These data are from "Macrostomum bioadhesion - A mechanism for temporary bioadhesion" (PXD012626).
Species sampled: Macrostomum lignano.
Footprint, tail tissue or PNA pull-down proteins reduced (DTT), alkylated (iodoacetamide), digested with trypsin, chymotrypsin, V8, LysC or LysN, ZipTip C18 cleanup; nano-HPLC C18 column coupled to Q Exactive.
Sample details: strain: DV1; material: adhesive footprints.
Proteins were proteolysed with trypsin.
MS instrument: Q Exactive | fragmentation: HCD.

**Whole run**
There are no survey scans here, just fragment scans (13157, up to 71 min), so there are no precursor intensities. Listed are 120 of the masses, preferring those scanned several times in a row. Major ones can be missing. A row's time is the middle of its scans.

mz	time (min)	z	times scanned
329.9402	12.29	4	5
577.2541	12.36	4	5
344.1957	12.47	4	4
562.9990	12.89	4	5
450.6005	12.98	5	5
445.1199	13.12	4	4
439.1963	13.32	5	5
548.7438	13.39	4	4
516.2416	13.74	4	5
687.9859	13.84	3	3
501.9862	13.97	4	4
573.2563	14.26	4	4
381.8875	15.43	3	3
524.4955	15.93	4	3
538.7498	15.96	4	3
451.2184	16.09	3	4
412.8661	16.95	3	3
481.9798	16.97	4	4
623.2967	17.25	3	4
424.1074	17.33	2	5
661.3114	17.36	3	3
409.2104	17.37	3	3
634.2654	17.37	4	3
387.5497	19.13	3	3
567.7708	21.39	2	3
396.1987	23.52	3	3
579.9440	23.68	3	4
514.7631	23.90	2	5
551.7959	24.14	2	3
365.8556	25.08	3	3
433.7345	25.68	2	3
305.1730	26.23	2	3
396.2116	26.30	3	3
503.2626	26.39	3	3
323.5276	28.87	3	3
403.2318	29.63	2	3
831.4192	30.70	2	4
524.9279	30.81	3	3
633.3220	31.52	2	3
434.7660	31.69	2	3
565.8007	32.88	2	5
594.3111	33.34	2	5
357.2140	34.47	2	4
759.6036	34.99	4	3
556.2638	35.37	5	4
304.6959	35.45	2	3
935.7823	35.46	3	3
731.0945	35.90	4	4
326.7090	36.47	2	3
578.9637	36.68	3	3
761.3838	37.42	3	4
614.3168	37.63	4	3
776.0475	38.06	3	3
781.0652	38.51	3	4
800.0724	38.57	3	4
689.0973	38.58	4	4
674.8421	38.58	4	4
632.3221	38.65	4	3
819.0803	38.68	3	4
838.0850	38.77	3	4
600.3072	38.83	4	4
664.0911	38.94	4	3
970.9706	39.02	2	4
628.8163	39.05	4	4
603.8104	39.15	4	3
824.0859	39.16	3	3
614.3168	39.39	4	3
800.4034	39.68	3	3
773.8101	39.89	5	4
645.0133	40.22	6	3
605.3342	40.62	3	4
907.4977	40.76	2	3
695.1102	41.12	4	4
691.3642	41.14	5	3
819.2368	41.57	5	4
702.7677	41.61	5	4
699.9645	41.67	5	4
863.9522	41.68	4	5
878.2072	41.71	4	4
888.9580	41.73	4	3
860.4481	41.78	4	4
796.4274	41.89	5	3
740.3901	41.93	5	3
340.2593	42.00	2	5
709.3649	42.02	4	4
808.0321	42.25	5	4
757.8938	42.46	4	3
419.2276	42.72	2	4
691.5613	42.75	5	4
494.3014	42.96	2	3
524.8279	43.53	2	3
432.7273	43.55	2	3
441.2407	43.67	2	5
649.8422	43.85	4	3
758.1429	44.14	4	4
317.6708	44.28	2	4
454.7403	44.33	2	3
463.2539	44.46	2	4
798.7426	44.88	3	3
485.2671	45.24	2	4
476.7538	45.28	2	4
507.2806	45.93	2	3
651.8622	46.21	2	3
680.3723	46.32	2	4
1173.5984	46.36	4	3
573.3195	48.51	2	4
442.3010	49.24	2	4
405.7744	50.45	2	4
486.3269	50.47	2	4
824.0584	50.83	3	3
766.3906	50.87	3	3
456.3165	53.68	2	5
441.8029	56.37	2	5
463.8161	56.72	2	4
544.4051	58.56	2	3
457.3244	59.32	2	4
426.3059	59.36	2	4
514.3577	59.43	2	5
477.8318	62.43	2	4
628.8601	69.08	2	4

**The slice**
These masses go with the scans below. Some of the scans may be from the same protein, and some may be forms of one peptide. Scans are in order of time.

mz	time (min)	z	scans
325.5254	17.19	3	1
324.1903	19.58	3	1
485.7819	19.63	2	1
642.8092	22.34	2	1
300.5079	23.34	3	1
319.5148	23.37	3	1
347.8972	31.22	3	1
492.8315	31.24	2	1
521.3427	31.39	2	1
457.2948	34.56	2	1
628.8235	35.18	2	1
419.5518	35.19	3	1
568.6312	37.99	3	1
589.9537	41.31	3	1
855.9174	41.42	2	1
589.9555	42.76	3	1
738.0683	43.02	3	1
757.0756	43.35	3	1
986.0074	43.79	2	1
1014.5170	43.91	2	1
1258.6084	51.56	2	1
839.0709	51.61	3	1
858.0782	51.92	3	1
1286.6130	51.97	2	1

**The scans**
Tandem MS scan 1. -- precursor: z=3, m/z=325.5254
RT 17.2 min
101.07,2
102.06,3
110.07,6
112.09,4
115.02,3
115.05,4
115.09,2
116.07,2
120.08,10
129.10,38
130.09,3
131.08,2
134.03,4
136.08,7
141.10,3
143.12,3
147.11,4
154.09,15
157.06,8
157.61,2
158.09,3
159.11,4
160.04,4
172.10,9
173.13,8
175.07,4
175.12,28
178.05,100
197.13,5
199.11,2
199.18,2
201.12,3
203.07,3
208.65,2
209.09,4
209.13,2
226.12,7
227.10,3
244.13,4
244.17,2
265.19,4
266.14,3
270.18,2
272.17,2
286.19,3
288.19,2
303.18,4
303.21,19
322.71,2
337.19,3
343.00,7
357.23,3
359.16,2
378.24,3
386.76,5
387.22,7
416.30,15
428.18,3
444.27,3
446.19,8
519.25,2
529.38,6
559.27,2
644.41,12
Interpreted peaks:
| m/z | ion |
|---|---|
| 112.09 | imm(R-NH3) |
| 158.09 | y(1)-NH3 |
| 175.07 | a(2) |
| 175.12 | y(1) |
| 203.07 | b(2) |
| 208.65 | y(3)^2 |
| 265.19 | y(4)^2 |
| 286.19 | y(2)-NH3 |
| 303.21 | y(2) |
| 322.71 | y(5)^2 |
| 359.16 | int(DKD) |
| 378.24 | y(6)-NH3^2 |
| 386.76 | y(6)^2 |
| 416.30 | y(3) |
| 428.18 | b(4)-H2O |
| 444.27 | y(7)^2 |
| 446.19 | b(4) |
| 529.38 | y(4) |
| 559.27 | b(5) |
| 644.41 | y(5) |
Candidate peptides:
* SDKDILKR: near certain

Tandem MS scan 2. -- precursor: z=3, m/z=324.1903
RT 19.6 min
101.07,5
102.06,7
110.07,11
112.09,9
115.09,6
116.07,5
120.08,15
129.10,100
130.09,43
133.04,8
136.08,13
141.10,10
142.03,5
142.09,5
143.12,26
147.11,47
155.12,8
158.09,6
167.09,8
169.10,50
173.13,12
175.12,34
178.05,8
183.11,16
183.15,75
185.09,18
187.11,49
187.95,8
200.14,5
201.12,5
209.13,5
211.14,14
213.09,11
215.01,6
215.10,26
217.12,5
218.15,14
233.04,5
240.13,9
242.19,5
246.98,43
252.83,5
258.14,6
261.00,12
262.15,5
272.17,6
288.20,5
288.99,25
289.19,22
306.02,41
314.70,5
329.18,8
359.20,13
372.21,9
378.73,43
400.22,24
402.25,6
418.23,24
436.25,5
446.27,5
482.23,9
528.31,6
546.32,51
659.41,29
Interpreted peaks:
| m/z | ion |
|---|---|
| 102.06 | imm(E) |
| 129.10 | y(1)-H2O |
| 130.09 | y(1)-NH3 |
| 147.11 | y(1) |
| 187.11 | a(2) |
| 200.14 | y(2)-H2O |
| 201.12 | y(2)-NH3 |
| 215.10 | b(2) |
| 218.15 | y(2) |
| 252.83 | y(7)^3 |
| 289.19 | y(3) |
| 329.18 | int(KEA) |
| 378.73 | y(7)^2 |
| 400.22 | y(4)-H2O |
| 418.23 | y(4) |
| 436.25 | y(8)^2 |
| 528.31 | y(5)-H2O |
| 546.32 | y(5) |
| 659.41 | y(6) |
Candidate peptides:
* VDPIKEAAK: near certain

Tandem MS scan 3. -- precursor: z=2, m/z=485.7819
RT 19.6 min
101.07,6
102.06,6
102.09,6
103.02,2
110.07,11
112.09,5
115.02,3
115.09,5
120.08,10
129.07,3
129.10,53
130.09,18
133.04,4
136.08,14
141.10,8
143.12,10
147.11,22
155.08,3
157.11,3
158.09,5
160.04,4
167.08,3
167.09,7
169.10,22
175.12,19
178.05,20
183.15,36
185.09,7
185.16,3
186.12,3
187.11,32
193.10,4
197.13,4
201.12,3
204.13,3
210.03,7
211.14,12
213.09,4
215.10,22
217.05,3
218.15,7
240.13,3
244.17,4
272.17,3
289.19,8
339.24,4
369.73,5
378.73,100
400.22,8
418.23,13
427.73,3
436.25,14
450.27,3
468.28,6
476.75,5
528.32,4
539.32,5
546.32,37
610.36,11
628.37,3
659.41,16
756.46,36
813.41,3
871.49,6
The same neutral mass as scan 2, in a different charge state and at about the same time. Shared peaks include scan 2's y(1), y(2), y(3), y(4), y(5), y(6), y(7)^2 and y(8)^2.
Interpreted peaks:
| m/z | ion |
|---|---|
| 102.06 | imm(E) |
| 129.10 | y(1)-H2O |
| 130.09 | y(1)-NH3 |
| 147.11 | y(1) |
| 183.15 | int(PI-CO) |
| 185.09 | int(DP-CO) |
| 187.11 | a(2) |
| 201.12 | y(2)-NH3 |
| 211.14 | int(PI) |
| 213.09 | int(DP) |
| 215.10 | b(2) |
| 218.15 | y(2) |
| 289.19 | y(3) |
| 339.24 | int(PIK) |
| 369.73 | y(7)-H2O^2 |
| 378.73 | y(7)^2 |
| 400.22 | y(4)-H2O |
| 418.23 | y(4) |
| 427.73 | y(8)-NH3^2 |
| 436.25 | y(8)^2 |
| 468.28 | int(PIKE) |
| 528.32 | y(5)-H2O |
| 539.32 | int(PIKEA) |
| 546.32 | y(5) |
| 610.36 | int(PIKEAA) |
| 659.41 | y(6) |
| 756.46 | y(7) |
| 871.49 | y(8) |
Candidate peptides:
* VDPIKEAAK: near certain

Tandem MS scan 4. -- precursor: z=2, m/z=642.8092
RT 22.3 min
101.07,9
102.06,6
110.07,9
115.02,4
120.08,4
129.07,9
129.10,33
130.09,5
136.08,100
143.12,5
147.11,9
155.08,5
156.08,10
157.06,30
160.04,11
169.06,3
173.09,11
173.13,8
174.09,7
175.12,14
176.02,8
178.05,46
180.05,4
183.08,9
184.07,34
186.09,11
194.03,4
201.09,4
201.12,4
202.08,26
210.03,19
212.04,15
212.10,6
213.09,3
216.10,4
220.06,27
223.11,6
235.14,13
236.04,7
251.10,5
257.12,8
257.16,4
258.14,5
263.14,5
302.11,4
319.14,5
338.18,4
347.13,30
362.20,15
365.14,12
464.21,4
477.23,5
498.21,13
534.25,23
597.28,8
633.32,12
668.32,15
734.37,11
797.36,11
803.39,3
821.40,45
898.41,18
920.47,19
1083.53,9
Interpreted peaks:
| m/z | ion |
|---|---|
| 101.07 | imm(Q) |
| 129.10 | y(1)-H2O |
| 130.09 | y(1)-NH3 |
| 136.08 | imm(Y) |
| 147.11 | y(1) |
| 173.13 | int(TV-CO) |
| 174.09 | a(2) |
| 184.07 | b(2)-H2O |
| 201.12 | int(TV) |
| 202.08 | b(2) |
| 216.10 | int(SQ) |
| 223.11 | int(SY-CO) |
| 235.14 | int(YV-CO) |
| 251.10 | int(SY) |
| 257.16 | y(2)-H2O |
| 258.14 | y(2)-NH3 |
| 263.14 | int(YV) |
| 347.13 | b(3)-H2O |
| 362.20 | y(3) |
| 365.14 | b(3) |
| 464.21 | b(4) |
| 477.23 | y(4) |
| 534.25 | y(5) |
| 633.32 | y(6) |
| 734.37 | y(7) |
| 803.39 | y(8)-H2O |
| 821.40 | y(8) |
| 920.47 | y(9) |
| 1083.53 | y(10) |
Candidate peptides:
* (+57.02)-GSYVSTVGDSQK: likely

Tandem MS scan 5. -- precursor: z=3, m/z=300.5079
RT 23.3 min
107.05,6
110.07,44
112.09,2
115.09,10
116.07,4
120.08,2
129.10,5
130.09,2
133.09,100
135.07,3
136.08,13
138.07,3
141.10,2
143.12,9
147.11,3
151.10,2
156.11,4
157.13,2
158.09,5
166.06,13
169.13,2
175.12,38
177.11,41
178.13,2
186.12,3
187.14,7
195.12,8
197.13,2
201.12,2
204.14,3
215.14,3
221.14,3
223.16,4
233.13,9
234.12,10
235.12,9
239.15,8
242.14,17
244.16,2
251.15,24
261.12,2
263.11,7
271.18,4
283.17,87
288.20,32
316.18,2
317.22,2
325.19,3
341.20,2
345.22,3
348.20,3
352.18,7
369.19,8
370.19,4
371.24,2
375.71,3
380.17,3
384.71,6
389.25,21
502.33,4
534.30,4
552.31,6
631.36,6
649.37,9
Interpreted peaks:
| m/z | ion |
|---|---|
| 110.07 | imm(H) |
| 112.09 | imm(R-NH3) |
| 136.08 | imm(Y) |
| 158.09 | y(1)-NH3 |
| 175.12 | y(1) |
| 186.12 | y(3)-H2O^2 |
| 223.16 | a(2) |
| 251.15 | b(2) |
| 271.18 | y(2)-NH3 |
| 288.20 | y(2) |
| 316.18 | y(5)-H2O^2 |
| 325.19 | y(5)^2 |
| 348.20 | b(3) |
| 371.24 | y(3)-H2O |
| 384.71 | y(6)-H2O^2 |
| 389.25 | y(3) |
| 534.30 | y(4)-H2O |
| 552.31 | y(4) |
| 631.36 | y(5)-H2O |
| 649.37 | y(5) |
Candidate peptides:
* IHPYTIR: near certain

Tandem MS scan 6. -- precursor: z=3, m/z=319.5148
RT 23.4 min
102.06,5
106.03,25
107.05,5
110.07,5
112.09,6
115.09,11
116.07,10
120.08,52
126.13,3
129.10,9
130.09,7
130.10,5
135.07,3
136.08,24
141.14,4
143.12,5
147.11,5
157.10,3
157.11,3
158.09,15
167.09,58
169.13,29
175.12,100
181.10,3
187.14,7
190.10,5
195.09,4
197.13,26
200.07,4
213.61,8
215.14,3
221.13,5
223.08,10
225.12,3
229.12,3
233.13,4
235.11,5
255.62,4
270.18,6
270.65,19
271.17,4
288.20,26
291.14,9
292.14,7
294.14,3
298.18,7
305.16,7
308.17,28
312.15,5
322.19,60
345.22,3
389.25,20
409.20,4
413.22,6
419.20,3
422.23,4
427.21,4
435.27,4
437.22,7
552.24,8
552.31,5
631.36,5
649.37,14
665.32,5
Compared with scan 5, the neutral mass is about 57.02 Da heavier. Shared peaks include scan 5's y(1), y(2), y(3), y(4) and y(5). Shifted by that mass: that scan's b(2) to 308.17.
Interpreted peaks:
| m/z | ion |
|---|---|
| 110.07 | imm(H) |
| 112.09 | imm(R-NH3) |
| 136.08 | imm(Y) |
| 157.11 | y(1)-H2O |
| 158.09 | y(1)-NH3 |
| 175.12 | y(1) |
| 271.17 | y(2)-NH3 |
| 288.20 | y(2) |
| 308.17 | b(2) |
| 389.25 | y(3) |
| 413.22 | y(6)-H2O^2 |
| 422.23 | y(6)^2 |
| 552.31 | y(4) |
| 631.36 | y(5)-H2O |
| 649.37 | y(5) |
Candidate peptides:
* IH(+57.02)PYTIR: very likely
* (+57.02)-IHPYTIR: long shot
Localization is not certain.

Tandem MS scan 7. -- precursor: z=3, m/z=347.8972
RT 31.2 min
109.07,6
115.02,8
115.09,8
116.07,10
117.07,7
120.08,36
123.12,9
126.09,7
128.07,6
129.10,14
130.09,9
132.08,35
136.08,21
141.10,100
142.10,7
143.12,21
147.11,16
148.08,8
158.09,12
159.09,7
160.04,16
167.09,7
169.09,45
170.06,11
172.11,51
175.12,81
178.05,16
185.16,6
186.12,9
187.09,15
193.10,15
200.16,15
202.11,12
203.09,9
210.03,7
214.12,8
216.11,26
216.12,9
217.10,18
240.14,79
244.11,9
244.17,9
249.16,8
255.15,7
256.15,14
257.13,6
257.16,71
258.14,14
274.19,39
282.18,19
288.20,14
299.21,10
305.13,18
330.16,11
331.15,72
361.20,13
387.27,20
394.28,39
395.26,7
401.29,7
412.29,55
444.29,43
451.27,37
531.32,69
Interpreted peaks:
| m/z | ion |
|---|---|
| 141.10 | b(2)-H2O^2 |
| 158.09 | y(1)-NH3 |
| 175.12 | y(1) |
| 186.12 | b(1) |
| 258.14 | int(SGL) |
| 274.19 | y(2) |
| 282.18 | b(2)-NH3 |
| 299.21 | b(2) |
| 387.27 | y(3) |
| 394.28 | b(3)-H2O |
| 395.26 | b(3)-NH3 |
| 412.29 | b(3) |
| 444.29 | y(4) |
| 531.32 | y(5) |
Candidate peptides:
* (+57.02)-KLLVSGLVR: likely
* K(+57.02)LLVSGLVR: long shot
Localization is not certain.

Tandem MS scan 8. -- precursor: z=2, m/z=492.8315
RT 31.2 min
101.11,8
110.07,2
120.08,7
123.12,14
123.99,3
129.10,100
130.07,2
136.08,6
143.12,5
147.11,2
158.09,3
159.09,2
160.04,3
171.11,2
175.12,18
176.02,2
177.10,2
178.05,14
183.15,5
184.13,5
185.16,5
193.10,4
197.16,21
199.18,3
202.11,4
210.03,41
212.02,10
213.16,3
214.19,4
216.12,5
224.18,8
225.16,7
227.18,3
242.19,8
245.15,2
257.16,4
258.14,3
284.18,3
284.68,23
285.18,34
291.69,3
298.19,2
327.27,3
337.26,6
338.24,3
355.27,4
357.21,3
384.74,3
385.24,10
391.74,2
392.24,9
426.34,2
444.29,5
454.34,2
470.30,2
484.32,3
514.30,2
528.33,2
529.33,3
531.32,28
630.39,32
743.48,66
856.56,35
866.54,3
Interpreted peaks:
| m/z | ion |
|---|---|
| 101.11 | a(1) |
| 158.09 | y(1)-NH3 |
| 175.12 | y(1) |
| 214.19 | a(2) |
| 224.18 | b(2)-H2O |
| 225.16 | b(2)-NH3 |
| 242.19 | b(2) |
| 257.16 | y(2)-NH3 |
| 258.14 | int(SGL) |
| 327.27 | a(3) |
| 337.26 | b(3)-H2O |
| 338.24 | b(3)-NH3 |
| 355.27 | b(3) |
| 357.21 | int(LVSG) |
| 426.34 | a(4) |
| 444.29 | y(4) |
| 454.34 | b(4) |
| 484.32 | precursor-NH3^2 |
| 514.30 | y(5)-NH3 |
| 531.32 | y(5) |
| 630.39 | y(6) |
| 743.48 | y(7) |
| 856.56 | y(8) |
Candidate peptides:
* KLLVSGLVR: near certain

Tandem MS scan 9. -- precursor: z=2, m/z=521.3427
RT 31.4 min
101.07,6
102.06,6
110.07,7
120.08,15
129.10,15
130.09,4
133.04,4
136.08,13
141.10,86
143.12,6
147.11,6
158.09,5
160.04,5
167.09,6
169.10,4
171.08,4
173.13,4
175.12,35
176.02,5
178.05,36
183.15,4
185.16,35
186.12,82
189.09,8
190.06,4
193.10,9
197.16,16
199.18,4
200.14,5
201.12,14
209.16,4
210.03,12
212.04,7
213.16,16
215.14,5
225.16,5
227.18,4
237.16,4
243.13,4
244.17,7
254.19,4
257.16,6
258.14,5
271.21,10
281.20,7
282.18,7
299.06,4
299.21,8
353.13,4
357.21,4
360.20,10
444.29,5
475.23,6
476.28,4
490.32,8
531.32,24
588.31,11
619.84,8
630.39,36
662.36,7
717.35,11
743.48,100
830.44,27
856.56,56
Relative to scan 8, this peptide measures about 57.02 Da heavier. Shared peaks include scan 8's y(1), y(4), y(5), y(6), y(7) and y(8). Moved by the same mass: scan 8's b(2) to 299.21.
Interpreted peaks:
| m/z | ion |
|---|---|
| 158.09 | y(1)-NH3 |
| 175.12 | y(1) |
| 185.16 | int(LV-CO) |
| 186.12 | b(1) |
| 199.18 | int(LL-CO) |
| 213.16 | int(LV) |
| 227.18 | int(LL) |
| 257.16 | y(2)-NH3 |
| 258.14 | int(SGL) |
| 271.21 | a(2) |
| 281.20 | b(2)-H2O |
| 282.18 | b(2)-NH3 |
| 299.21 | b(2) |
| 357.21 | int(LVSG) |
| 444.29 | y(4) |
| 531.32 | y(5) |
| 630.39 | y(6) |
| 743.48 | y(7) |
| 856.56 | y(8) |
Candidate peptides:
* (+57.02)-KLLVSGLVR: likely
* K(+57.02)LLVSGLVR: long shot
Localization is not certain.

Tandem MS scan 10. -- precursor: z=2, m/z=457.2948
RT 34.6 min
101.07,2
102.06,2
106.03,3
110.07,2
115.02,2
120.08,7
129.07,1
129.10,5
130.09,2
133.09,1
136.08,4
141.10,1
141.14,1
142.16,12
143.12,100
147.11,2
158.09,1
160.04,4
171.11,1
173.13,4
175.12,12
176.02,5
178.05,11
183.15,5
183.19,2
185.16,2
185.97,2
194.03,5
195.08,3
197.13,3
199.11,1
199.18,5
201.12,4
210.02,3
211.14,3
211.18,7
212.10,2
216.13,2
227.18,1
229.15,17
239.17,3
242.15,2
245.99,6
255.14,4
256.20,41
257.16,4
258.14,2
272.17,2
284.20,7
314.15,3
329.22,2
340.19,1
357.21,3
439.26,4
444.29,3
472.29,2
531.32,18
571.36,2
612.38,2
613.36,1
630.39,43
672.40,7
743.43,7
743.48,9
Relative to scan 8, the neutral mass is about 71.07 Da lighter. The peaks in common include scan 8's y(1), y(4), y(5), y(6) and y(7). Shifted by that mass: scan 8's b(2) to 171.11 (b(1) here), b(3) to 284.20 (b(2) here).
Interpreted peaks:
| m/z | ion |
|---|---|
| 143.12 | a(1) |
| 158.09 | y(1)-NH3 |
| 171.11 | b(1) |
| 175.12 | y(1) |
| 256.20 | a(2) |
| 257.16 | y(2)-NH3 |
| 258.14 | int(SGL) |
| 284.20 | b(2) |
| 357.21 | int(LVSG) |
| 444.29 | y(4) |
| 531.32 | y(5) |
| 612.38 | y(6)-H2O |
| 613.36 | y(6)-NH3 |
| 630.39 | y(6) |
| 743.48 | y(7) |
Candidate peptides:
* (+57.02)-LLVSGLVR: very likely

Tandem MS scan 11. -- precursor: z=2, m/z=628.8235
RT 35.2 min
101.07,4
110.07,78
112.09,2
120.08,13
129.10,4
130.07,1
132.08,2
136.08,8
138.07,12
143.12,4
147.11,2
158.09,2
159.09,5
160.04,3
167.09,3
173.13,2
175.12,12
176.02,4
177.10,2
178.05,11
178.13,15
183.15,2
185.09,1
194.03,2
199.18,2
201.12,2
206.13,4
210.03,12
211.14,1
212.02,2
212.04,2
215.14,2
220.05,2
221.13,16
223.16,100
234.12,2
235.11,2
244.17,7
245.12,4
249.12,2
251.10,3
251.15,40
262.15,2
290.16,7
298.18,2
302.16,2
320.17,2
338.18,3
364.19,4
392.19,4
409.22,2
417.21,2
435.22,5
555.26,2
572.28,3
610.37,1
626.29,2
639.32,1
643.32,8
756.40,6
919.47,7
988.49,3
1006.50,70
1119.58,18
Interpreted peaks:
| m/z | ion |
|---|---|
| 110.07 | imm(H) |
| 112.09 | imm(R-NH3) |
| 120.08 | imm(F) |
| 136.08 | imm(Y) |
| 158.09 | y(1)-NH3 |
| 173.13 | int(IS-CO) |
| 175.12 | y(1) |
| 201.12 | int(IS) |
| 223.16 | a(2) |
| 235.11 | int(AY) |
| 245.12 | y(2)-NH3 |
| 251.10 | int(SY) |
| 251.15 | b(2) |
| 262.15 | y(2) |
| 320.17 | b(3)-H2O |
| 338.18 | b(3) |
| 364.19 | int(ISY) |
| 392.19 | y(3)-NH3 |
| 409.22 | y(3) |
| 435.22 | int(SYIA) |
| 555.26 | y(4)-NH3 |
| 572.28 | y(4) |
| 626.29 | y(5)-NH3 |
| 643.32 | y(5) |
| 756.40 | y(6) |
| 919.47 | y(7) |
| 988.49 | y(8)-H2O |
| 1006.50 | y(8) |
| 1119.58 | y(9) |
Candidate peptides:
* HISYIAYFSR: near certain

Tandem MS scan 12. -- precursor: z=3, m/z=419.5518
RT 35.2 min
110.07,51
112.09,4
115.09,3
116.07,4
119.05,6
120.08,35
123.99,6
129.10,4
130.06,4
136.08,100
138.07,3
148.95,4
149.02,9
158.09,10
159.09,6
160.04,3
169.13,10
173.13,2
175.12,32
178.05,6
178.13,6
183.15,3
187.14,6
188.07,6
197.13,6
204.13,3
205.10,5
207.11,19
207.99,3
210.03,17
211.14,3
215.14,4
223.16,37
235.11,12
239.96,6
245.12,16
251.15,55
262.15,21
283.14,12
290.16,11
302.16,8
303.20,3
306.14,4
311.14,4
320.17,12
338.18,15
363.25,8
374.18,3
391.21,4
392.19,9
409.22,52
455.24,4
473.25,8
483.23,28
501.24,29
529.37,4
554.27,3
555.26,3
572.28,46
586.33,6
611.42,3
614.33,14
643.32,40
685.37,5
Same neutral mass as scan 11, at another charge and at about the same time. Recurring here: scan 11's b(2), b(3), y(1), y(2), y(3), y(4) and y(5).
Interpreted peaks:
| m/z | ion |
|---|---|
| 110.07 | imm(H) |
| 112.09 | imm(R-NH3) |
| 120.08 | imm(F) |
| 136.08 | imm(Y) |
| 158.09 | y(1)-NH3 |
| 175.12 | y(1) |
| 207.11 | int(AY-CO) |
| 223.16 | a(2) |
| 235.11 | int(AY) |
| 245.12 | y(2)-NH3 |
| 251.15 | b(2) |
| 262.15 | y(2) |
| 283.14 | int(YF-CO) |
| 311.14 | int(YF) |
| 320.17 | b(3)-H2O |
| 338.18 | b(3) |
| 391.21 | y(3)-H2O |
| 392.19 | y(3)-NH3 |
| 409.22 | y(3) |
| 473.25 | a(4) |
| 483.23 | b(4)-H2O |
| 501.24 | b(4) |
| 554.27 | y(4)-H2O |
| 555.26 | y(4)-NH3 |
| 572.28 | y(4) |
| 586.33 | a(5) |
| 614.33 | b(5) |
| 643.32 | y(5) |
| 685.37 | b(6) |
Candidate peptides:
* HISYIAYFSR: near certain

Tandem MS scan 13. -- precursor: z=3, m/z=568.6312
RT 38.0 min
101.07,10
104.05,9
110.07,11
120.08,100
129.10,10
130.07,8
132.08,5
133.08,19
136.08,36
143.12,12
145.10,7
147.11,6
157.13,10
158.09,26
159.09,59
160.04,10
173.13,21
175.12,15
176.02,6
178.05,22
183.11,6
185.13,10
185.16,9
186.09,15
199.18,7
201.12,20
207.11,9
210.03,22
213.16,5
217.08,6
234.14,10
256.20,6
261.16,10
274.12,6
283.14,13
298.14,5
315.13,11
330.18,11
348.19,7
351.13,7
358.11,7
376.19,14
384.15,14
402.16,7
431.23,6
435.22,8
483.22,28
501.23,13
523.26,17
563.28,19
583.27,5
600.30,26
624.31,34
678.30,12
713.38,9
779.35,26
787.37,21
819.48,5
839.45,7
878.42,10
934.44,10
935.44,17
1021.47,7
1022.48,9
Interpreted peaks:
| m/z | ion |
|---|---|
| 129.10 | y(1)-H2O |
| 147.11 | y(1) |
| 158.09 | a(2) |
| 186.09 | b(2) |
| 234.14 | y(2) |
| 315.13 | b(3) |
| 330.18 | y(3)-H2O |
| 348.19 | y(3) |
| 384.15 | b(4)-H2O |
| 402.16 | b(4) |
| 435.22 | y(4) |
| 483.22 | b(5)-H2O |
| 501.23 | b(5) |
| 563.28 | y(6) |
| 600.30 | b(6) |
| 678.30 | y(7) |
| 713.38 | b(7) |
| 779.35 | y(8) |
| 878.42 | y(9) |
Candidate peptides:
* (+57.02)-GAESVVILVTDGASNSK: likely

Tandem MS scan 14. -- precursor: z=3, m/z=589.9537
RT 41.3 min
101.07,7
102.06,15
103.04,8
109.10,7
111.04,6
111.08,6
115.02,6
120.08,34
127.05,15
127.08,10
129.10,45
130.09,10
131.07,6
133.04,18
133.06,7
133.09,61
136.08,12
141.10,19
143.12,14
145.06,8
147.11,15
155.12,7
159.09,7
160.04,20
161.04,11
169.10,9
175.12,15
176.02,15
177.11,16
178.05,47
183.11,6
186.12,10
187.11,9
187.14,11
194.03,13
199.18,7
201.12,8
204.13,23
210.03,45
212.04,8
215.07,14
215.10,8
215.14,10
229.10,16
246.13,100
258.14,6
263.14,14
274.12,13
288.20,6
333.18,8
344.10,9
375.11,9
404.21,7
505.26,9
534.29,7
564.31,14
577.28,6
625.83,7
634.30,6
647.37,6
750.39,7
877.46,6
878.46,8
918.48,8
Interpreted peaks: none made
Candidate peptides: unknown

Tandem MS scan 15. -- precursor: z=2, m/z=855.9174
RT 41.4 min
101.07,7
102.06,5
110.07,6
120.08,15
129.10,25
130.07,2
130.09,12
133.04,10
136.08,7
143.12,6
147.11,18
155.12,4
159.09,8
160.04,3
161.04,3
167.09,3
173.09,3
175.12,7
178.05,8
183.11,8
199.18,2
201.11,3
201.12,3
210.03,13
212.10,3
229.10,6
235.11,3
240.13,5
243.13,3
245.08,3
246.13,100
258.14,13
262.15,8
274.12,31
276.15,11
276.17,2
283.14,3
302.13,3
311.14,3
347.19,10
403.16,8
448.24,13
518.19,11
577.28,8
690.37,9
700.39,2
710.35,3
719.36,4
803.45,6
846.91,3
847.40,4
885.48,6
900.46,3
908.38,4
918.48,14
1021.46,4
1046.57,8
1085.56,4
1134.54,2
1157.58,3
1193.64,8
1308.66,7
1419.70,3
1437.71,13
Interpreted peaks:
| m/z | ion |
|---|---|
| 102.06 | imm(E) |
| 120.08 | imm(F) |
| 129.10 | y(1)-H2O |
| 130.09 | y(1)-NH3 |
| 133.04 | a(1) |
| 147.11 | y(1) |
| 173.09 | int(TA) |
| 243.13 | int(IE) |
| 245.08 | int(ED) |
| 246.13 | a(2) |
| 258.14 | y(2)-H2O |
| 274.12 | b(2) |
| 276.15 | y(2) |
| 276.17 | int(FK) |
| 302.13 | int(ETA) |
| 347.19 | y(3) |
| 403.16 | b(3) |
| 448.24 | y(4) |
| 518.19 | b(4) |
| 577.28 | y(5) |
| 690.37 | y(6) |
| 710.35 | y(12)-H2O^2 |
| 719.36 | y(12)^2 |
| 803.45 | y(7) |
| 846.91 | precursor-H2O^2 |
| 847.40 | precursor-NH3^2 |
| 900.46 | y(8)-H2O |
| 908.38 | b(7) |
| 918.48 | y(8) |
| 1021.46 | b(8) |
| 1046.57 | y(9) |
| 1134.54 | b(9) |
| 1193.64 | y(10) |
| 1308.66 | y(11) |
| 1419.70 | y(12)-H2O |
| 1437.71 | y(12) |
Candidate peptides:
* C(+57.02)IEDFKDLLETAEK: near certain

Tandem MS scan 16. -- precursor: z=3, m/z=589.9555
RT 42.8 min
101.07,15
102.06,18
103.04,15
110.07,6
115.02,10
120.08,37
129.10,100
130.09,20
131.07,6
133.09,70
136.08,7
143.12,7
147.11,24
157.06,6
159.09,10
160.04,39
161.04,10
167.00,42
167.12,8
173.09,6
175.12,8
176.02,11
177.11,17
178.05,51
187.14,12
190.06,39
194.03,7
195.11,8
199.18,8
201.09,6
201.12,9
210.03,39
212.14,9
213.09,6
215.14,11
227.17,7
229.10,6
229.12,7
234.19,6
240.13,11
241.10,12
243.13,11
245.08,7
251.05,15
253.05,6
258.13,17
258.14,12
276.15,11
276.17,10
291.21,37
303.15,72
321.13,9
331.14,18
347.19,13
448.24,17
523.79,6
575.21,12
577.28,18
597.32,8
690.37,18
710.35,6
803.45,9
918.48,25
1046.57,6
Compared with scan 15, this peptide measures about 57.02 Da heavier. The peaks in common include that scan's y(2), y(3), y(4), y(5), y(6), y(7), y(8) and y(9). Shifted by that mass: scan 15's b(2) to 331.14, b(4) to 575.21.
Interpreted peaks:
| m/z | ion |
|---|---|
| 102.06 | imm(E) |
| 120.08 | imm(F) |
| 129.10 | y(1)-H2O |
| 130.09 | y(1)-NH3 |
| 147.11 | y(1) |
| 190.06 | a(1) |
| 258.14 | y(2)-H2O |
| 276.15 | y(2) |
| 303.15 | a(2) |
| 331.14 | b(2) |
| 347.19 | y(3) |
| 448.24 | y(4) |
| 523.79 | y(9)^2 |
| 575.21 | b(4) |
| 577.28 | y(5) |
| 597.32 | y(10)^2 |
| 690.37 | y(6) |
| 710.35 | y(12)-H2O^2 |
| 803.45 | y(7) |
| 918.48 | y(8) |
| 1046.57 | y(9) |
Candidate peptides:
* (+57.02)-C(+57.02)IEDFKDLLETAEK: likely

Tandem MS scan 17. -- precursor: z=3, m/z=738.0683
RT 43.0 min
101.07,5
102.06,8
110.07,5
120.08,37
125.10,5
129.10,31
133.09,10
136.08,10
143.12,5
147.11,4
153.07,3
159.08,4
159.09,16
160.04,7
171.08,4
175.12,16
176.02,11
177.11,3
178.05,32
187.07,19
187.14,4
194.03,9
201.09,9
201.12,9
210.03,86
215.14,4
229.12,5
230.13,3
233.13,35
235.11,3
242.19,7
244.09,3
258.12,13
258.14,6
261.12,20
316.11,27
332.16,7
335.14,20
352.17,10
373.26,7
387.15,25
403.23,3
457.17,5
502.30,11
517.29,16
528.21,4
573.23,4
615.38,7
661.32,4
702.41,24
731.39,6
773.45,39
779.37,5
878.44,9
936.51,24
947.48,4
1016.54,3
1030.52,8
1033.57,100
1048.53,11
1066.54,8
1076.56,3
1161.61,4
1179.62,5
Interpreted peaks:
| m/z | ion |
|---|---|
| 102.06 | imm(E) |
| 120.08 | imm(F) |
| 136.08 | imm(Y) |
| 175.12 | y(1) |
| 242.19 | b(2) |
| 332.16 | int(PYA) |
| 373.26 | y(3) |
| 502.30 | y(4) |
| 517.29 | y(9)^2 |
| 615.38 | y(5) |
| 661.32 | int(PYASLE) |
| 702.41 | y(6) |
| 731.39 | b(7) |
| 773.45 | y(7) |
| 936.51 | y(8) |
| 947.48 | b(9)-H2O |
| 1016.54 | y(9)-NH3 |
| 1033.57 | y(9) |
| 1048.53 | b(10)-H2O |
| 1066.54 | b(10) |
| 1161.61 | b(11)-H2O |
| 1179.62 | b(11) |
Candidate peptides:
* LKIDSSSFSTLPYASLEVVR: near certain

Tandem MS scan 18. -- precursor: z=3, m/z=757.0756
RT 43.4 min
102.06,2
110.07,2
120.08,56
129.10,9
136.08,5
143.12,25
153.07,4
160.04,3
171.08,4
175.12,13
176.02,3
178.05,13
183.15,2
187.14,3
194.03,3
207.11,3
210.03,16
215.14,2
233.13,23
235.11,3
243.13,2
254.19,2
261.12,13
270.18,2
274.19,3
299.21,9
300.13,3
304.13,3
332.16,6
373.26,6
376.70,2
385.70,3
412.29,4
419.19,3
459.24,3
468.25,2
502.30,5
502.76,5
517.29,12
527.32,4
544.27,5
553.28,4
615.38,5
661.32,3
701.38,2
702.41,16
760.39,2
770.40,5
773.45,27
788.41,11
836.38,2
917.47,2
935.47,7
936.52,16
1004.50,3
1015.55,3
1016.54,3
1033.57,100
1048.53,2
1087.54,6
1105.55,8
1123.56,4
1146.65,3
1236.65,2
Relative to scan 17, this peptide measures about 57.02 Da heavier. The peaks in common include scan 17's y(3), y(4), y(5), y(6), y(7), y(8), y(9) and y(9)^2. Shifted by that mass: scan 17's b(2) to 299.21, b(7) to 788.41, b(10) to 1123.56, b(11) to 1236.65.
Interpreted peaks:
| m/z | ion |
|---|---|
| 102.06 | imm(E) |
| 120.08 | imm(F) |
| 136.08 | imm(Y) |
| 143.12 | a(1) |
| 175.12 | y(1) |
| 187.14 | int(TL-CO) |
| 207.11 | int(SF-CO) |
| 215.14 | int(TL) |
| 233.13 | int(PY-CO) |
| 235.11 | int(SF) |
| 243.13 | int(LE) |
| 261.12 | int(PY) |
| 274.19 | y(2) |
| 299.21 | b(2) |
| 332.16 | int(PYA) |
| 373.26 | y(3) |
| 385.70 | b(7)-H2O^2 |
| 412.29 | b(3) |
| 419.19 | int(PYAS) |
| 459.24 | b(8)-H2O^2 |
| 468.25 | b(8)^2 |
| 502.30 | y(4) |
| 502.76 | b(9)-H2O^2 |
| 517.29 | y(9)^2 |
| 527.32 | b(4) |
| 553.28 | b(10)-H2O^2 |
| 615.38 | y(5) |
| 661.32 | int(PYASLE) |
| 701.38 | b(6) |
| 702.41 | y(6) |
| 770.40 | b(7)-H2O |
| 773.45 | y(7) |
| 788.41 | b(7) |
| 917.47 | b(8)-H2O |
| 936.52 | y(8) |
| 1004.50 | b(9)-H2O |
| 1015.55 | y(9)-H2O |
| 1016.54 | y(9)-NH3 |
| 1033.57 | y(9) |
| 1105.55 | b(10)-H2O |
| 1123.56 | b(10) |
| 1146.65 | y(10) |
| 1236.65 | b(11) |
Candidate peptides:
* (+57.02)-LKIDSSSFSTLPYASLEVVR: toss-up
* LK(+57.02)IDSSSFSTLPYASLEVVR: long shot
Localization is not certain.

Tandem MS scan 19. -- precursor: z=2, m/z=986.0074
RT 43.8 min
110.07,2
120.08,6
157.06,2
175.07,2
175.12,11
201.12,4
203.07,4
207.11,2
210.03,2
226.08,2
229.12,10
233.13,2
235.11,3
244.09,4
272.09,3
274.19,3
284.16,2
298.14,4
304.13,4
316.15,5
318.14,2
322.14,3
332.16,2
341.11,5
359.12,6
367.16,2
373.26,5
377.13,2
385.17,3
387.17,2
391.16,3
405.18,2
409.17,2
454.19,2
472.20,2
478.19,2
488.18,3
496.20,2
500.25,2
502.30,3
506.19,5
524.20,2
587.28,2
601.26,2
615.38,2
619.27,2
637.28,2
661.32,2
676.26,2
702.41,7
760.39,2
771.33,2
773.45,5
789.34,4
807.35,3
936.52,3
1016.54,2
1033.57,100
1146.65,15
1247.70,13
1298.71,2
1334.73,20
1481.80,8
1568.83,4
Against scan 17, this peptide measures about 241.18 Da lighter. The peaks in common include scan 17's y(1), y(3), y(4), y(5), y(6), y(7), y(8) and y(9).
Interpreted peaks:
| m/z | ion |
|---|---|
| 120.08 | imm(F) |
| 157.06 | int(SS-H2O) |
| 175.07 | int(SS) |
| 175.12 | y(1) |
| 201.12 | a(2) |
| 203.07 | int(DS) |
| 207.11 | int(SF-CO) |
| 229.12 | b(2) |
| 235.11 | int(SF) |
| 274.19 | y(2) |
| 298.14 | b(3)-H2O |
| 304.13 | int(SSF-H2O) |
| 316.15 | b(3) |
| 322.14 | int(SSF) |
| 332.16 | int(PYA) |
| 373.26 | y(3) |
| 377.13 | int(DSSS) |
| 385.17 | b(4)-H2O |
| 409.17 | int(SSSF) |
| 472.20 | b(5)-H2O |
| 502.30 | y(4) |
| 615.38 | y(5) |
| 619.27 | b(6)-H2O |
| 637.28 | b(6) |
| 661.32 | int(PYASLE) |
| 702.41 | y(6) |
| 773.45 | y(7) |
| 807.35 | b(8)-H2O |
| 936.52 | y(8) |
| 1016.54 | y(9)-NH3 |
| 1033.57 | y(9) |
| 1146.65 | y(10) |
| 1247.70 | y(11) |
| 1334.73 | y(12) |
| 1481.80 | y(13) |
| 1568.83 | y(14) |
Candidate peptides:
* IDSSSFSTLPYASLEVVR: near certain

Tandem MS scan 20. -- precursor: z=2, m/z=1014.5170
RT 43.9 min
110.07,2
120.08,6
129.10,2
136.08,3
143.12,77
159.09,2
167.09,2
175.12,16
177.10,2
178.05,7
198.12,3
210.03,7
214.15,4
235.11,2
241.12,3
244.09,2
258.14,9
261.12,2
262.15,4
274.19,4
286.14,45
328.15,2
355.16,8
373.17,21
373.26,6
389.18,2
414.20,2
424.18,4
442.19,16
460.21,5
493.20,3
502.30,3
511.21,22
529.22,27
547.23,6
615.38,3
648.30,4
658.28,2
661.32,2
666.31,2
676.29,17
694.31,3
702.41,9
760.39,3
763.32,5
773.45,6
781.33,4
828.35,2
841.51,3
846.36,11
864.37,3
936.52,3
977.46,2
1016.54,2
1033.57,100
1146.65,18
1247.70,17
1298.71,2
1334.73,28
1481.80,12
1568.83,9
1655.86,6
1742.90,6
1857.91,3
Relative to scan 19, this peptide measures about 57.02 Da heavier. Recurring here: that scan's y(7), y(8), y(9), y(10), y(11), y(12), y(13) and y(14). Moved by the same mass: scan 19's b(2) to 286.14, b(3) to 373.17, b(6) to 694.31.
Interpreted peaks:
| m/z | ion |
|---|---|
| 120.08 | imm(F) |
| 136.08 | imm(Y) |
| 143.12 | a(1) |
| 175.12 | y(1) |
| 235.11 | int(SF) |
| 258.14 | a(2) |
| 261.12 | int(PY) |
| 274.19 | y(2) |
| 286.14 | b(2) |
| 355.16 | b(3)-H2O |
| 373.17 | b(3) |
| 373.26 | y(3) |
| 442.19 | b(4)-H2O |
| 460.21 | b(4) |
| 502.30 | y(4) |
| 529.22 | b(5)-H2O |
| 547.23 | b(5) |
| 615.38 | y(5) |
| 661.32 | int(PYASLE) |
| 666.31 | a(6) |
| 676.29 | b(6)-H2O |
| 694.31 | b(6) |
| 702.41 | y(6) |
| 763.32 | b(7)-H2O |
| 773.45 | y(7) |
| 781.33 | b(7) |
| 864.37 | b(8)-H2O |
| 936.52 | y(8) |
| 977.46 | b(9)-H2O |
| 1016.54 | y(9)-NH3 |
| 1033.57 | y(9) |
| 1146.65 | y(10) |
| 1247.70 | y(11) |
| 1334.73 | y(12) |
| 1481.80 | y(13) |
| 1568.83 | y(14) |
| 1655.86 | y(15) |
| 1742.90 | y(16) |
| 1857.91 | y(17) |
Candidate peptides:
* (+57.02)-IDSSSFSTLPYASLEVVR: very likely

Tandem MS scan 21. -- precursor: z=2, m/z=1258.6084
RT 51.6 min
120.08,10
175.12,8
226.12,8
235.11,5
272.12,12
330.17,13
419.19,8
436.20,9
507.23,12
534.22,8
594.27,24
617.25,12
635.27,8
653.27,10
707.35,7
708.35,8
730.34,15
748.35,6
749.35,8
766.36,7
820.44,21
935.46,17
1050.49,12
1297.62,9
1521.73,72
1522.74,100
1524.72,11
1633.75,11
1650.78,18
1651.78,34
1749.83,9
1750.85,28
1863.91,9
Interpreted peaks:
| m/z | ion |
|---|---|
| 120.08 | imm(F) |
| 175.12 | y(1) |
| 226.12 | int(PQ) |
| 235.11 | int(FS) |
| 272.12 | b(3)-H2O |
| 330.17 | int(SEL) |
| 419.19 | b(4)-H2O |
| 436.20 | y(3) |
| 507.23 | y(4) |
| 594.27 | y(5) |
| 635.27 | b(6)-H2O |
| 653.27 | b(6) |
| 707.35 | y(6) |
| 708.35 | y(6) iso1 |
| 748.35 | b(7)-H2O |
| 749.35 | b(7)-H2O iso1 |
| 766.36 | b(7) |
| 820.44 | y(7) |
| 935.46 | y(8) |
| 1050.49 | y(9) |
| 1521.73 | y(13) |
| 1522.74 | y(13) iso1 |
| 1633.75 | y(14)-NH3 |
| 1650.78 | y(14) |
| 1651.78 | y(14) iso1 |
Candidate peptides:
* TSTFSELVEPQFVDDIISATC(+57.02)R selected as M+1: near certain

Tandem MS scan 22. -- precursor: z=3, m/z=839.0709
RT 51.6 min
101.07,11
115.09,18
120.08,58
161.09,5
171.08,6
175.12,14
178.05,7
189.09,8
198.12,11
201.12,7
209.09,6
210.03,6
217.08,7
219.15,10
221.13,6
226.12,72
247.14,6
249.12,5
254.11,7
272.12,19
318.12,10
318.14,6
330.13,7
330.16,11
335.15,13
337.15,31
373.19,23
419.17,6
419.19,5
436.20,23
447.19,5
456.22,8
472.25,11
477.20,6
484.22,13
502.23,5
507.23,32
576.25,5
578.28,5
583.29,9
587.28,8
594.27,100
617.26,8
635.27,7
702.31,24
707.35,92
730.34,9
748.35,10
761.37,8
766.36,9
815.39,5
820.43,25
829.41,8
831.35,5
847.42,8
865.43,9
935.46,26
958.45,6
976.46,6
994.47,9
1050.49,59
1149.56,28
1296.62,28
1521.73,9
Interpreted peaks:
| m/z | ion |
|---|---|
| 101.07 | imm(Q) |
| 120.08 | imm(F) |
| 161.09 | a(2) |
| 171.08 | b(2)-H2O |
| 175.12 | y(1) |
| 189.09 | b(2) |
| 198.12 | int(PQ-CO) |
| 201.12 | int(IS) |
| 217.08 | int(SE) |
| 219.15 | int(FV-CO) |
| 221.13 | int(TF-CO) |
| 226.12 | int(PQ) |
| 247.14 | int(FV) |
| 249.12 | int(TF) |
| 272.12 | b(3)-H2O |
| 318.12 | y(2)-NH3 |
| 330.13 | int(VDD) |
| 330.16 | int(SEL) |
| 335.15 | y(2) |
| 373.19 | int(PQF) |
| 419.17 | y(3)-NH3 |
| 419.19 | b(4)-H2O |
| 436.20 | y(3) |
| 472.25 | int(PQFV) |
| 477.20 | int(FVDD) |
| 502.23 | int(EPQF) |
| 507.23 | y(4) |
| 576.25 | y(5)-H2O |
| 587.28 | int(PQFVD) |
| 594.27 | y(5) |
| 635.27 | b(6)-H2O |
| 702.31 | int(PQFVDD) |
| 707.35 | y(6) |
| 748.35 | b(7)-H2O |
| 761.37 | y(13)^2 |
| 766.36 | b(7) |
| 820.43 | y(7) |
| 847.42 | b(8)-H2O |
| 865.43 | b(8) |
| 935.46 | y(8) |
| 976.46 | b(9)-H2O |
| 994.47 | b(9) |
| 1050.49 | y(9) |
| 1149.56 | y(10) |
| 1296.62 | y(11) |
| 1521.73 | y(13) |
Candidate peptides:
* TSTFSELVEPQFVDDIISATC(+57.02)R: near certain

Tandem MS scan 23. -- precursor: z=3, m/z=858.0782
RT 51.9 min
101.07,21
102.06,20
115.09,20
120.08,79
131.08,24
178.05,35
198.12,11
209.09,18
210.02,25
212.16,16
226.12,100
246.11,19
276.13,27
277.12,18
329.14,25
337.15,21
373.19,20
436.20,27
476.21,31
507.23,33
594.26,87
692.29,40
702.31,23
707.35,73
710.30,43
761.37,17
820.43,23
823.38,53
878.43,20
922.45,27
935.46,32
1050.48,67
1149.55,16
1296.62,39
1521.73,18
Relative to scan 22, this peptide measures about 57.02 Da heavier. The peaks in common include scan 22's y(6), y(7), y(8), y(9), y(10), y(11), y(13) and y(13)^2. Shifted by that mass: that scan's b(2) to 246.11, b(7) to 823.38, b(8) to 922.45.
Interpreted peaks:
| m/z | ion |
|---|---|
| 101.07 | imm(Q) |
| 102.06 | imm(E) |
| 120.08 | imm(F) |
| 131.08 | a(1) |
| 198.12 | int(PQ-CO) |
| 226.12 | int(PQ) |
| 246.11 | b(2) |
| 276.13 | int(QF) |
| 329.14 | b(3)-H2O |
| 373.19 | int(PQF) |
| 436.20 | y(3) |
| 476.21 | b(4)-H2O |
| 507.23 | y(4) |
| 594.26 | y(5) |
| 692.29 | b(6)-H2O |
| 702.31 | int(PQFVDD) |
| 707.35 | y(6) |
| 710.30 | b(6) |
| 761.37 | y(13)^2 |
| 820.43 | y(7) |
| 823.38 | b(7) |
| 922.45 | b(8) |
| 935.46 | y(8) |
| 1050.48 | y(9) |
| 1149.55 | y(10) |
| 1296.62 | y(11) |
| 1521.73 | y(13) |
Candidate peptides:
* (+57.02)-TSTFSELVEPQFVDDIISATC(+57.02)R: likely

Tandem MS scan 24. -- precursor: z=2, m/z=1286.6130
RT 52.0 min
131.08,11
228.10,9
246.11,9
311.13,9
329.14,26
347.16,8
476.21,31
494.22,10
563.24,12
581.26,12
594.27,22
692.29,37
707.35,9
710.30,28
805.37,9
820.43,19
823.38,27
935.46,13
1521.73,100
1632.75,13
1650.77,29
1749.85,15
Against scan 22, the neutral mass is about 57.02 Da heavier. Recurring here: scan 22's y(5), y(6), y(7), y(8) and y(13). Moved by the same mass: scan 22's b(2) to 246.11, b(7) to 823.38.
Interpreted peaks:
| m/z | ion |
|---|---|
| 131.08 | a(1) |
| 228.10 | b(2)-H2O |
| 246.11 | b(2) |
| 329.14 | b(3)-H2O |
| 347.16 | b(3) |
| 476.21 | b(4)-H2O |
| 494.22 | b(4) |
| 563.24 | b(5)-H2O |
| 581.26 | b(5) |
| 594.27 | y(5) |
| 692.29 | b(6)-H2O |
| 707.35 | y(6) |
| 710.30 | b(6) |
| 805.37 | b(7)-H2O |
| 820.43 | y(7) |
| 823.38 | b(7) |
| 935.46 | y(8) |
| 1521.73 | y(13) |
| 1632.75 | y(14)-H2O |
| 1650.77 | y(14) |
| 1749.85 | y(15) |
Candidate peptides:
* (+57.02)-TSTFSELVEPQFVDDIISATC(+57.02)R: likely

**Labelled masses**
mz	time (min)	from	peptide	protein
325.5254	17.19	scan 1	SDKDILKR	VWFA domain-containing protein (A0A267FF17)
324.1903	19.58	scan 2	VDPIKEAAK	VWFA domain-containing protein (A0A267FF17)
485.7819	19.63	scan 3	VDPIKEAAK	VWFA domain-containing protein (A0A267FF17)
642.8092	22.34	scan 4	(+57.02)-GSYVSTVGDSQK (uncertain)	VWFA domain-containing protein (A0A267FF17), if the peptide is right
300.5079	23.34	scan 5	IHPYTIR	VWFA domain-containing protein (A0A267FF17)
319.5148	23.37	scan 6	IH(+57.02)PYTIR (site uncertain)	VWFA domain-containing protein (A0A267FF17)
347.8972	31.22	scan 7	(+57.02)-KLLVSGLVR (site uncertain)	VWFA domain-containing protein (A0A267FF17)
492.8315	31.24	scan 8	KLLVSGLVR	VWFA domain-containing protein (A0A267FF17)
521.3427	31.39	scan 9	(+57.02)-KLLVSGLVR (site uncertain)	VWFA domain-containing protein (A0A267FF17)
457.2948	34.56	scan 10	(+57.02)-LLVSGLVR	VWFA domain-containing protein (A0A267FF17)
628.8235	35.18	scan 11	HISYIAYFSR	VWFA domain-containing protein (A0A267FF17)
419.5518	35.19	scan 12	HISYIAYFSR	VWFA domain-containing protein (A0A267FF17)
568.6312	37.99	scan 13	(+57.02)-GAESVVILVTDGASNSK (uncertain)	VWFA domain-containing protein (A0A267FF17), if the peptide is right
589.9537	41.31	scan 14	unknown	-
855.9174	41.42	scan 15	C(+57.02)IEDFKDLLETAEK	VWFA domain-containing protein (A0A267FF17)
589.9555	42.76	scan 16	(+57.02)-C(+57.02)IEDFKDLLETAEK (uncertain)	VWFA domain-containing protein (A0A267FF17), if the peptide is right
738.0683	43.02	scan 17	LKIDSSSFSTLPYASLEVVR	VWFA domain-containing protein (A0A267FF17)
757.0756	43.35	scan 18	(+57.02)-LKIDSSSFSTLPYASLEVVR (uncertain)	VWFA domain-containing protein (A0A267FF17), if the peptide is right
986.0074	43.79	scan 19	IDSSSFSTLPYASLEVVR	VWFA domain-containing protein (A0A267FF17)
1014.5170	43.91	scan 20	(+57.02)-IDSSSFSTLPYASLEVVR	VWFA domain-containing protein (A0A267FF17)
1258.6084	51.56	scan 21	TSTFSELVEPQFVDDIISATC(+57.02)R selected as M+1	VWFA domain-containing protein (A0A267FF17)
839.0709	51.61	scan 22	TSTFSELVEPQFVDDIISATC(+57.02)R	VWFA domain-containing protein (A0A267FF17)
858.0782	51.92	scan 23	(+57.02)-TSTFSELVEPQFVDDIISATC(+57.02)R (uncertain)	VWFA domain-containing protein (A0A267FF17), if the peptide is right
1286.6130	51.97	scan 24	(+57.02)-TSTFSELVEPQFVDDIISATC(+57.02)R (uncertain)	VWFA domain-containing protein (A0A267FF17), if the peptide is right

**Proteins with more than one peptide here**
- Scans 1, 2, 3, 5, 6, 7, 8, 9, 10, 11, 12, 15, 17, 19, 20, 21 and 22: 10 peptides of VWFA domain-containing protein (BOX15_Mlig011403g2, A0A267FF17). These scans cover residues 1074-1082, 1119-1140, 1221-1227, 1234-1242, 1267-1286, 1365-1378, 1382-1391 and 1393-1400 of its 1513 residues. Scans 4, 13, 16, 18, 23 and 24 may belong here too.